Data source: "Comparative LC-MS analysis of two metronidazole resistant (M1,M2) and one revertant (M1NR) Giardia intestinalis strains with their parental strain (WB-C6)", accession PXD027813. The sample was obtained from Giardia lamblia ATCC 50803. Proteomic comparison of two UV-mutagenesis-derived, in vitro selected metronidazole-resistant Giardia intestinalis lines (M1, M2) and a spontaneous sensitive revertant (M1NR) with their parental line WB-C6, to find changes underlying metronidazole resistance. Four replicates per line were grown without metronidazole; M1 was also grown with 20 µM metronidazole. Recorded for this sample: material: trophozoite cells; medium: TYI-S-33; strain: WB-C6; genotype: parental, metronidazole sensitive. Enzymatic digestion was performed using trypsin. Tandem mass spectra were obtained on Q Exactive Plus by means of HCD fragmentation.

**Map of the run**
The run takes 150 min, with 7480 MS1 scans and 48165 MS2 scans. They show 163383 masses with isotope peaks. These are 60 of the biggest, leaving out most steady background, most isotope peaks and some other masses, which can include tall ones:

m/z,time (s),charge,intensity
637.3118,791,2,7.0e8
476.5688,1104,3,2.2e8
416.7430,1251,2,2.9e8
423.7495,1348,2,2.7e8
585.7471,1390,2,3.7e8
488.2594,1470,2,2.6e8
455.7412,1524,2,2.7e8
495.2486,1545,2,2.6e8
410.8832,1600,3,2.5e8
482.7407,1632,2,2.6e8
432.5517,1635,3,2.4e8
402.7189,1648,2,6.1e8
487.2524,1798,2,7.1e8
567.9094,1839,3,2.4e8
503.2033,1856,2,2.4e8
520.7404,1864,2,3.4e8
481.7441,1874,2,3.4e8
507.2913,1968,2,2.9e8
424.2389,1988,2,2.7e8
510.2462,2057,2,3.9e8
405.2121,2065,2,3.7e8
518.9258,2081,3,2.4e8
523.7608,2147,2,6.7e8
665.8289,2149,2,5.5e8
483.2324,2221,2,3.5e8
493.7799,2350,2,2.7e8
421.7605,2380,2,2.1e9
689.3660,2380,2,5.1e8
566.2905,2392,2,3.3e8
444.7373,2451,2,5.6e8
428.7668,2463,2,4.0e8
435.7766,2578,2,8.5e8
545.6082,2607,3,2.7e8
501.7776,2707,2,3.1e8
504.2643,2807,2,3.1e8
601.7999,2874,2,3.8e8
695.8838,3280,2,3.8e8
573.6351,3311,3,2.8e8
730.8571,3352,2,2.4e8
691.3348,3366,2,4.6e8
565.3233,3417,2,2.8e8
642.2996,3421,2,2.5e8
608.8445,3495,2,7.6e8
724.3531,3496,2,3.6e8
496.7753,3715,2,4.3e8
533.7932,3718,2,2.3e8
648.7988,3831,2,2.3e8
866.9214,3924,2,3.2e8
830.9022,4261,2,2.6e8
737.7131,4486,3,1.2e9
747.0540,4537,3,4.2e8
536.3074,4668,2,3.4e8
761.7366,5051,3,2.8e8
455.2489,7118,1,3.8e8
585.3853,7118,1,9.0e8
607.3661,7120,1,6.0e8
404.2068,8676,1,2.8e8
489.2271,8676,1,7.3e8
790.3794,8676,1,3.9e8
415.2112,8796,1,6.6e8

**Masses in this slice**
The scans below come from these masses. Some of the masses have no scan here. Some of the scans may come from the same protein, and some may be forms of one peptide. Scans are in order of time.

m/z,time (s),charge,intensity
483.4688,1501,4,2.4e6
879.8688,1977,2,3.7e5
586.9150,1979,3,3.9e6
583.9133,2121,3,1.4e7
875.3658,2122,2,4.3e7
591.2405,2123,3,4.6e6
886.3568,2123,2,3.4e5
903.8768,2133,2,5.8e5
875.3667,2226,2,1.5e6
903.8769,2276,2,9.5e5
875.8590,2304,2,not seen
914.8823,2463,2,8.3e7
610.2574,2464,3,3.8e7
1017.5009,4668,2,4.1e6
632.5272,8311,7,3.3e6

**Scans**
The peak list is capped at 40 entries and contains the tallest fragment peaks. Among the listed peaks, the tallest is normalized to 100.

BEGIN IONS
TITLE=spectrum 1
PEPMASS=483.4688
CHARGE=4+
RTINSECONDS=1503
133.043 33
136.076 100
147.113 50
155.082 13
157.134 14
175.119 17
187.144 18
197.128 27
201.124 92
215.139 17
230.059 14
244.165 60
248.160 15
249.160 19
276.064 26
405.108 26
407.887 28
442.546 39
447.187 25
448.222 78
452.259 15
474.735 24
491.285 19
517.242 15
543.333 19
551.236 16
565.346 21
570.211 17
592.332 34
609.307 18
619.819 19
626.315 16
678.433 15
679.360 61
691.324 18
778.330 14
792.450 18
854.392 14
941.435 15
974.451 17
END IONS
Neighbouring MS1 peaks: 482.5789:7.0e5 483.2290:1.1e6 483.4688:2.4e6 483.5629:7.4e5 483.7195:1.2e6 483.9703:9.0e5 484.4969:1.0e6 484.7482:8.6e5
What each peak is: a1+ (133.043) | immonium Y (136.076) | y1+ (147.113) | y2+ (248.160) | b2+ (276.064) | b3+ (405.108) | internal PGYE (447.187) | y4+ (491.285) | b9++ (570.211) | y5+ (592.332) | y11++ (619.819) | y6+ (679.360) | y7+ (792.450)
Top hit: C(+57.02)DEC(+57.02)KPGYEISTDKTK
ID confidence: 99%
Could also be: none found
Source protein: VSP with INR (GL50803_0014586, A0A644F893)

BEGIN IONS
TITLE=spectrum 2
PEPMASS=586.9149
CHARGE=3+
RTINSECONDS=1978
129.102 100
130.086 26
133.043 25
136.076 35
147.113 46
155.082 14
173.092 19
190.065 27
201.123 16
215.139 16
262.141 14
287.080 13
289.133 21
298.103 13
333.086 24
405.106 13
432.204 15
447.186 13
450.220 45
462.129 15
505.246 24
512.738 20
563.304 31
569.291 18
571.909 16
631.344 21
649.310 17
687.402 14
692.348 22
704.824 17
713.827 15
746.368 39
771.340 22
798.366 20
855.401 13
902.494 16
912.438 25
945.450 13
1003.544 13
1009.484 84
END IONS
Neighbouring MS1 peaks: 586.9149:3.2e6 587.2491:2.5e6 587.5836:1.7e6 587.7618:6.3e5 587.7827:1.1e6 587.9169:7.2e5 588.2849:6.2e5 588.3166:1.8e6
What each peak is: y1-H2O+ (129.102) | y1-NH3+ (130.086) | immonium C(cam) (133.043) | immonium Y (136.076) | y1+ (147.113) | internal PG (155.082) | y3-H2O++ (173.092) | a1+ (190.065) | internal IS (201.123) | y2+ (262.141) | internal C(+57.02)K (289.133) | b2+ (333.086) | internal DEC(+57.02) (405.106) | y4-H2O+ (432.204) | internal PGYE (447.186) | y4+ (450.220) | b3+ (462.129) | y9++ (505.246) | y5+ (563.304) | y10++ (569.291) | y11++ (649.310) | y6+ (692.348) | y12-H2O++ (704.824) | y12++ (713.827) | y13++ (771.340) | y7+ (855.401) | y8+ (912.438) | y9+ (1009.484)
Top hit: (+57.02)-C(+57.02)DEC(+57.02)KPGYEISTDK
ID confidence: 85%
Could also be: none of these (15%)
Source protein: VSP with INR (GL50803_0014586, A0A644F893)

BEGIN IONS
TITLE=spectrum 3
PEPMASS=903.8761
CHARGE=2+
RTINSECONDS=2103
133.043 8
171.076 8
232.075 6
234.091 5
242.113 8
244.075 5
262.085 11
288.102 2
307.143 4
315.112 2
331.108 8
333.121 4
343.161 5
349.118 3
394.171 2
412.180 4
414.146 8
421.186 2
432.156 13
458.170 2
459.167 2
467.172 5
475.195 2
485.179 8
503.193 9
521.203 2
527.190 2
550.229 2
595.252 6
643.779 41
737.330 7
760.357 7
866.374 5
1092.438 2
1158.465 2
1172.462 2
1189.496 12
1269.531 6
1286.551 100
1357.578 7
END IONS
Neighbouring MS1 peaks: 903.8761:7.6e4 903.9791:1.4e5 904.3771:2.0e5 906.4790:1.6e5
What each peak is: a1+ (133.043) | a2+ (234.091) | b2-H2O+ (244.075) | b2+ (262.085) | y2+ (307.143) | b3-H2O+ (331.108) | b3+ (349.118) | y3+ (421.186) | b4-H2O+ (432.156) | b5-H2O+ (503.193) | b5+ (521.203) | internal PPD(+57.02)C(+57.02) (527.190) | y4+ (550.229) | y9++ (595.252) | y10++ (643.779) | internal PPD(+57.02)C(+57.02)PI (737.330) | y8+ (1092.438) | y9-NH3+ (1172.462) | y9+ (1189.496) | y10-NH3+ (1269.531) | y10+ (1286.551) | y11+ (1357.578)
Top hit: C(+57.02)TSTAPPD(+57.02)C(+57.02)PIENC(+57.02)K
ID confidence: 75%
Could also be: none of these (25%)
Source protein: VSP with INR (GL50803_0014586, A0A644F893), if the peptide is right

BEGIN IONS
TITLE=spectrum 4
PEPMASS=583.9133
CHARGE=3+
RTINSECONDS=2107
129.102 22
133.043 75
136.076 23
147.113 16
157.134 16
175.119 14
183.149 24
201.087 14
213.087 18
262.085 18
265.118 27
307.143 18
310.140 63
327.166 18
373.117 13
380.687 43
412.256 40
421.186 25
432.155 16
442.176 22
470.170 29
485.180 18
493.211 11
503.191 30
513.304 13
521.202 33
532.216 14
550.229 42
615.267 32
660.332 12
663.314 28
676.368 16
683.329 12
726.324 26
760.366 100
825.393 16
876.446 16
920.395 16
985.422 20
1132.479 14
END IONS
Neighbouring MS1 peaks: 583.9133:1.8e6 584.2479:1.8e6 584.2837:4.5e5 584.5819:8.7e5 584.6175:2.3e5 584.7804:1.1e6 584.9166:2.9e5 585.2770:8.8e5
What each peak is: y1-H2O+ (129.102) | a1+ (133.043) | y1+ (147.113) | internal PD (213.087) | b2+ (262.085) | y2+ (307.143) | internal PPD (310.140) | internal PDC(+57.02) (373.117) | y6++ (380.687) | y3+ (421.186) | b4-H2O+ (432.155) | internal PPDC(+57.02) (470.170) | a5+ (493.211) | b5-H2O+ (503.191) | b5+ (521.202) | y4-H2O+ (532.216) | y4+ (550.229) | y10++ (615.267) | y5+ (663.314) | y6+ (760.366) | y7+ (920.395) | y9+ (1132.479)
Top hit: C(+57.02)TSTAPPDC(+57.02)PIENC(+57.02)K
ID confidence: 99%
Could also be: none found
Source protein: VSP with INR (GL50803_0014586, A0A644F893)

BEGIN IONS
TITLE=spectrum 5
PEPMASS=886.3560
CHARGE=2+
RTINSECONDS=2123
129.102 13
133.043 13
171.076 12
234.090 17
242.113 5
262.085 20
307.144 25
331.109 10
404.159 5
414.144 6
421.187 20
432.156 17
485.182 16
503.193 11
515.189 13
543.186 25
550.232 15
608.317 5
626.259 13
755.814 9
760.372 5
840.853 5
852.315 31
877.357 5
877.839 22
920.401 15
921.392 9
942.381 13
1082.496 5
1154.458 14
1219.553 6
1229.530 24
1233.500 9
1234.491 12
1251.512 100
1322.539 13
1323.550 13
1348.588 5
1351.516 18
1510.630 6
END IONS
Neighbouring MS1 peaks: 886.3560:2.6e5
Compared with scan 4, the neutral mass is about 21.98 Da heavier. Shared peaks include that scan's b2+, y2+, y3+, y4+, y6+ and y7+. Shifted by that mass, divided by the ion's charge: that scan's y9+ to 1154.458, y10++ to 626.259.
What each peak is: y1-H2O+ (129.102) | a1+ (133.043) | a2+ (234.090) | b2+ (262.085) | y2+ (307.144) | b3-H2O+ (331.109) | y3-NH3+ (404.159) | y3+ (421.187) | b4-H2O+ (432.156) | b5-H2O+ (503.193) | y4+ (550.232) | y10++ (626.259) | y13++ (755.814) | y6+ (760.372) | b8+ (852.315) | prec-H2O++ (877.357) | prec-NH3++ (877.839) | y7+ (920.401) | y9+ (1154.458) | y10-H2O+ (1233.500) | y10-NH3+ (1234.491) | y10+ (1251.512) | y11+ (1322.539) | y11+ isotope (1323.550) | b12+ (1351.516) | y13+ (1510.630)
Top hit: C(+57.02)TSTAPPDC(+57.02)PIENC(+57.02)K with a sodium ion in place of a proton (+21.982 Da); the site is not settled
ID confidence: 90%
Could also be: none found
Source protein: VSP with INR (GL50803_0014586, A0A644F893)

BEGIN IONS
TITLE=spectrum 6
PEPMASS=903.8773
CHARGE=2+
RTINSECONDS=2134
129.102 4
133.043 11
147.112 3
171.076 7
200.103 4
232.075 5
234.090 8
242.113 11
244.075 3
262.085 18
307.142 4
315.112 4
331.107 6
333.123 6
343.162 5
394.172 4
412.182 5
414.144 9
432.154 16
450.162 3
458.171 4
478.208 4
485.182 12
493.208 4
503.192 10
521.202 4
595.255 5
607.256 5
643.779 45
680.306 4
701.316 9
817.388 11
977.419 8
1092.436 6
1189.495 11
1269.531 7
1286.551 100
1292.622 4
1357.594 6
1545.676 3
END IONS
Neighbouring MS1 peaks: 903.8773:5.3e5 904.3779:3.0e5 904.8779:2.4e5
What each peak is: y1-H2O+ (129.102) | a1+ (133.043) | y1+ (147.112) | a2+ (234.090) | b2-H2O+ (244.075) | b2+ (262.085) | y2+ (307.142) | b3-H2O+ (331.107) | b4-H2O+ (432.154) | b4+ (450.162) | a5+ (493.208) | b5-H2O+ (503.192) | b5+ (521.202) | y9++ (595.255) | y4+ (607.256) | y10++ (643.779) | internal PPDC(+57.02)PI (680.306) | y6+ (817.388) | y7+ (977.419) | y8+ (1092.436) | y9+ (1189.495) | y10-NH3+ (1269.531) | y10+ (1286.551) | y11+ (1357.594) | y13+ (1545.676)
Top hit: C(+57.02)TSTAPPDC(+57.02)PIE(+57.02)NC(+57.02)K
ID confidence: 35%
Could also be: none of these (65%)
Source protein: VSP with INR (GL50803_0014586, A0A644F893), if the peptide is right

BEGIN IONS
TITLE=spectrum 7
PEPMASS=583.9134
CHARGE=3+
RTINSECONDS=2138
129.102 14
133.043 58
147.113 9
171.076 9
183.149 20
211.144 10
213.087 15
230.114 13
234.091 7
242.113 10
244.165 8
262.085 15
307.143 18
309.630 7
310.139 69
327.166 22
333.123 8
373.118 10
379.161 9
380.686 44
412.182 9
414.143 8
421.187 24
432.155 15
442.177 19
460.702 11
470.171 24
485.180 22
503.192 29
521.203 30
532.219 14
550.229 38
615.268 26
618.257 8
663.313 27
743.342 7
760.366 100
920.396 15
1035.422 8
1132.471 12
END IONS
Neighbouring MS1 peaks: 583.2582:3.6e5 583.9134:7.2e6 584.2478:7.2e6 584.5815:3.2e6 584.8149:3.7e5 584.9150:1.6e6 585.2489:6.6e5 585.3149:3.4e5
The same precursor as scan 4. Shared peaks include scan 4's y3+, y4+, y5+, y6+, y6++, y7+, y9+ and y10++.
What each peak is: y1-H2O+ (129.102) | a1+ (133.043) | y1+ (147.113) | internal PI-CO (183.149) | internal PI (211.144) | internal PD (213.087) | a2+ (234.091) | b2+ (262.085) | y2+ (307.143) | internal PPD (310.139) | internal PDC(+57.02) (373.118) | y6++ (380.686) | y3+ (421.187) | b4-H2O+ (432.155) | y7++ (460.702) | internal PPDC(+57.02) (470.171) | b5-H2O+ (503.192) | b5+ (521.203) | y4-H2O+ (532.219) | y4+ (550.229) | y10++ (615.268) | b6+ (618.257) | y5+ (663.313) | y6-NH3+ (743.342) | y6+ (760.366) | y7+ (920.396) | y8+ (1035.422) | y9+ (1132.471)
Top hit: C(+57.02)TSTAPPDC(+57.02)PIENC(+57.02)K
ID confidence: 99%
Could also be: none found
Source protein: VSP with INR (GL50803_0014586, A0A644F893)

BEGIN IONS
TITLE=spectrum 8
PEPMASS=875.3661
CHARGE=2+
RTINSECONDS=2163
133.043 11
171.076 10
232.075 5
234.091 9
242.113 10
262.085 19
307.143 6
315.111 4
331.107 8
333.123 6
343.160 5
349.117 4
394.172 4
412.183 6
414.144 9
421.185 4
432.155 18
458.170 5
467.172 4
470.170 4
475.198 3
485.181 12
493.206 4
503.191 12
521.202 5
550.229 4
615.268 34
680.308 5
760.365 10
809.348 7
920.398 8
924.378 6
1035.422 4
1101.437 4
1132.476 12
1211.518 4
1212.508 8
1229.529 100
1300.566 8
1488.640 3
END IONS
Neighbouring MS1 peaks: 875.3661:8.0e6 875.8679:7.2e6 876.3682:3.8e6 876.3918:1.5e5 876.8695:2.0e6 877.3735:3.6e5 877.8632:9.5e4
Same neutral mass as scan 4, at another charge. Recurring here: scan 4's b5+, y2+, y3+, y4+, y6+, y7+, y9+ and y10++.
What each peak is: a1+ (133.043) | a2+ (234.091) | b2+ (262.085) | y2+ (307.143) | b3-H2O+ (331.107) | b3+ (349.117) | y3+ (421.185) | b4-H2O+ (432.155) | internal PPDC(+57.02) (470.170) | a5+ (493.206) | b5-H2O+ (503.191) | b5+ (521.202) | y4+ (550.229) | y10++ (615.268) | internal PPDC(+57.02)PI (680.308) | y6+ (760.365) | y7+ (920.398) | y8+ (1035.422) | y9+ (1132.476) | y10-H2O+ (1211.518) | y10-NH3+ (1212.508) | y10+ (1229.529) | y11+ (1300.566) | y13+ (1488.640)
Top hit: C(+57.02)TSTAPPDC(+57.02)PIENC(+57.02)K
ID confidence: 99%
Could also be: none found
Source protein: VSP with INR (GL50803_0014586, A0A644F893)

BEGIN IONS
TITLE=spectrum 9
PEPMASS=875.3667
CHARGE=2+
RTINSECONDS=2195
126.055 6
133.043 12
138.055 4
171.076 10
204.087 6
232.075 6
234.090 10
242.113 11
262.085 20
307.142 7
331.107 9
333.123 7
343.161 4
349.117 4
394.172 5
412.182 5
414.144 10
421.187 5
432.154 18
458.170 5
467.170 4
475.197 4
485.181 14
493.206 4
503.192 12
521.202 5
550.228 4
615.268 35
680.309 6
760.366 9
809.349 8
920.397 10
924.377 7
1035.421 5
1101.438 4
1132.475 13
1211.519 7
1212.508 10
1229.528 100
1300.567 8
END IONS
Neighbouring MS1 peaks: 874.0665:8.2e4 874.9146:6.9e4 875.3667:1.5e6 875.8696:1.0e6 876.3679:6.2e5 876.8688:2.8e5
The same neutral mass as scan 7, in a different charge state. The peaks in common include that scan's y2+, y3+, y4+, y6+, y7+, y8+, y9+ and y10++.
What each peak is: a1+ (133.043) | a2+ (234.090) | b2+ (262.085) | y2+ (307.142) | b3-H2O+ (331.107) | b3+ (349.117) | y3+ (421.187) | b4-H2O+ (432.154) | a5+ (493.206) | b5-H2O+ (503.192) | b5+ (521.202) | y4+ (550.228) | y10++ (615.268) | internal PPDC(+57.02)PI (680.309) | y6+ (760.366) | y7+ (920.397) | y8+ (1035.421) | y9+ (1132.475) | y10-H2O+ (1211.519) | y10-NH3+ (1212.508) | y10+ (1229.528) | y11+ (1300.567)
Top hit: C(+57.02)TSTAPPDC(+57.02)PIENC(+57.02)K
ID confidence: 99%
Could also be: none found
Source protein: VSP with INR (GL50803_0014586, A0A644F893)

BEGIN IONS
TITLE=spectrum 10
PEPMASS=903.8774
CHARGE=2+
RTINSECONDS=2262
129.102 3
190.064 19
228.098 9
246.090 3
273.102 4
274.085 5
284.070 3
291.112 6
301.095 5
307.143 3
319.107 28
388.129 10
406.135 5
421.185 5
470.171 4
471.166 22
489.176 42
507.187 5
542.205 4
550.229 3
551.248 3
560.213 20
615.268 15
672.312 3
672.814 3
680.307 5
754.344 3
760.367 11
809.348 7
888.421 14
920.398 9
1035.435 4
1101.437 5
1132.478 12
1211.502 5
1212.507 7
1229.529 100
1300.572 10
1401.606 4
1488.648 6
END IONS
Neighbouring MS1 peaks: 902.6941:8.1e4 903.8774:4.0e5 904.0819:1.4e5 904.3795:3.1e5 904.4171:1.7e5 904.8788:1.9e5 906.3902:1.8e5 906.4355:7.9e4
Relative to scan 9, the neutral mass is about 57.02 Da heavier. Recurring here: scan 9's y4+, y6+, y7+, y8+, y9+, y10+, y10++ and y11+. Moved by the same mass: scan 9's b2+ to 319.107, b3+ to 406.135.
What each peak is: y1-H2O+ (129.102) | a1+ (190.064) | a2+ (291.112) | b2-H2O+ (301.095) | y2+ (307.143) | b2+ (319.107) | b3-H2O+ (388.129) | b3+ (406.135) | y3+ (421.185) | internal PPDC(+57.02) (470.171) | b4-H2O+ (489.176) | b4+ (507.187) | y4+ (550.229) | b5-H2O+ (560.213) | y10++ (615.268) | internal PPDC(+57.02)PI (680.307) | y6+ (760.367) | y7+ (920.398) | y8+ (1035.435) | y9+ (1132.478) | y10-NH3+ (1212.507) | y10+ (1229.529) | y11+ (1300.572) | y12+ (1401.606) | y13+ (1488.648)
Top hit: (+57.02)-C(+57.02)TSTAPPDC(+57.02)PIENC(+57.02)K
ID confidence: 75%
Could also be: none of these (25%)
Source protein: VSP with INR (GL50803_0014586, A0A644F893), if the peptide is right

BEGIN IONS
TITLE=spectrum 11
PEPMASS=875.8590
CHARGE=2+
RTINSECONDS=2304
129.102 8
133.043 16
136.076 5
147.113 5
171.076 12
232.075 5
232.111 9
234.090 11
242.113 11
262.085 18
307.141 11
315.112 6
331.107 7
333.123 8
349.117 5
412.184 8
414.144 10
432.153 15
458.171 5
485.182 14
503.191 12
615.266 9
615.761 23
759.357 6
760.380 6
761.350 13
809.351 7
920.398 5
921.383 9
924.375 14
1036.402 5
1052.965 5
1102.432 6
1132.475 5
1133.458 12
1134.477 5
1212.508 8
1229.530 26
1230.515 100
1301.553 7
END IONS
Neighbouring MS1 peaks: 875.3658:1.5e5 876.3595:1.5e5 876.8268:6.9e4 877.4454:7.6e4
Compared with scan 9, this peptide measures about 0.98 Da heavier. The peaks in common include that scan's b2+, b3+ and y2+. Moved by the same mass: scan 9's y6+ to 761.350, y7+ to 921.383, y8+ to 1036.402, y9+ to 1133.458, y10+ to 1230.515.
What each peak is: y1-H2O+ (129.102) | a1+ (133.043) | y1+ (147.113) | a2+ (234.090) | b2+ (262.085) | y2+ (307.141) | b3-H2O+ (331.107) | b3+ (349.117) | b4-H2O+ (432.153) | b5-H2O+ (503.191) | y10++ (615.761) | y6+ (761.350) | y7+ (921.383) | y8+ (1036.402) | y9+ (1133.458) | y10-H2O+ (1212.508) | y10+ (1230.515) | y11+ (1301.553)
Top hit: C(+57.02)TSTAPPDC(+57.02)PIEN(+0.98)C(+57.02)K
ID confidence: 90%
Could also be: none found
Source protein: VSP with INR (GL50803_0014586, A0A644F893)

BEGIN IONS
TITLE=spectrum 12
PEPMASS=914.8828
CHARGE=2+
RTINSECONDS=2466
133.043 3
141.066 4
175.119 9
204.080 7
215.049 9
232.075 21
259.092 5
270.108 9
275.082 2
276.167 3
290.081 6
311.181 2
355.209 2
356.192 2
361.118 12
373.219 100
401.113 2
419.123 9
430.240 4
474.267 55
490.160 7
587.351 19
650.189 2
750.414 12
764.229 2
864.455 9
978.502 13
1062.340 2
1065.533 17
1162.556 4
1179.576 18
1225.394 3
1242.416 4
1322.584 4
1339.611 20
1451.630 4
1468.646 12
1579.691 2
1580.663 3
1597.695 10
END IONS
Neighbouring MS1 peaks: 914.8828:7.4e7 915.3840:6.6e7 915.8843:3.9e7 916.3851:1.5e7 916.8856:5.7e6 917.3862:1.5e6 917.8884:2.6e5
What each peak is: immonium C(cam) (133.043) | y1+ (175.119) | a2+ (204.080) | b2+ (232.075) | internal EE (259.092) | internal C(+57.02)N (275.082) | y2+ (276.167) | internal C(+57.02)E (290.081) | y3-H2O+ (355.209) | y3-NH3+ (356.192) | b3+ (361.118) | y3+ (373.219) | internal C(+57.02)EE-H2O (401.113) | internal C(+57.02)EE (419.123) | y4+ (474.267) | b4+ (490.160) | y5+ (587.351) | b5+ (650.189) | y6+ (750.414) | b6+ (764.229) | y7+ (864.455) | y8+ (978.502) | y9+ (1065.533) | y10-NH3+ (1162.556) | y10+ (1179.576) | b10-NH3+ (1225.394) | b10+ (1242.416) | y11-NH3+ (1322.584) | y11+ (1339.611) | y12-NH3+ (1451.630) | y12+ (1468.646) | y13-H2O+ (1579.691) | y13-NH3+ (1580.663) | y13+ (1597.695)
Top hit: AC(+57.02)EEC(+57.02)NSNNYLTPTR
ID confidence: 99%
Could also be: none found
Source protein: VSP with INR (GL50803_0014586, A0A644F893)

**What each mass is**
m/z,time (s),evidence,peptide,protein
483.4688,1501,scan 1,C(+57.02)DEC(+57.02)KPGYEISTDKTK,VSP with INR (A0A644F893)
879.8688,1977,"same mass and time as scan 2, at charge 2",(+57.02)-C(+57.02)DEC(+57.02)KPGYEISTDK,VSP with INR (A0A644F893)
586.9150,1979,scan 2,(+57.02)-C(+57.02)DEC(+57.02)KPGYEISTDK,VSP with INR (A0A644F893)
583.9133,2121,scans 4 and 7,C(+57.02)TSTAPPDC(+57.02)PIENC(+57.02)K,VSP with INR (A0A644F893)
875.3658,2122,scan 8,C(+57.02)TSTAPPDC(+57.02)PIENC(+57.02)K,VSP with INR (A0A644F893)
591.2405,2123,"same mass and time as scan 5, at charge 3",C(+57.02)TSTAPPDC(+57.02)PIENC(+57.02)K with a sodium ion in place of a proton (+21.982 Da); the site is not settled,VSP with INR (A0A644F893)
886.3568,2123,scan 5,"C(+57.02)TSTAPPDC(+57.02)PIENC(+57.02)K plus a sodium ion in place of a proton (+21.982 Da), site not determined",VSP with INR (A0A644F893)
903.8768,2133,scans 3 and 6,C(+57.02)TSTAPPD(+57.02)C(+57.02)PIENC(+57.02)K (uncertain),"VSP with INR (A0A644F893), if the peptide is right"
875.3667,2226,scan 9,C(+57.02)TSTAPPDC(+57.02)PIENC(+57.02)K,VSP with INR (A0A644F893)
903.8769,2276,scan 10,(+57.02)-C(+57.02)TSTAPPDC(+57.02)PIENC(+57.02)K (uncertain),"VSP with INR (A0A644F893), if the peptide is right"
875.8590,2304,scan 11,C(+57.02)TSTAPPDC(+57.02)PIEN(+0.98)C(+57.02)K,VSP with INR (A0A644F893)
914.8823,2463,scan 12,AC(+57.02)EEC(+57.02)NSNNYLTPTR,VSP with INR (A0A644F893)
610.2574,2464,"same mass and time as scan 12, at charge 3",AC(+57.02)EEC(+57.02)NSNNYLTPTR,VSP with INR (A0A644F893)
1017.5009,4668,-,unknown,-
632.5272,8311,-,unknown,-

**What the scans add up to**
- Scans 1, 2, 4, 5, 7, 8, 9, 11 and 12: 4 peptides of VSP with INR (GL50803_0014586, A0A644F893). These scans cover residues 321-351 and 359-373 of its 719 residues. Scans 3, 6 and 10 may belong here too.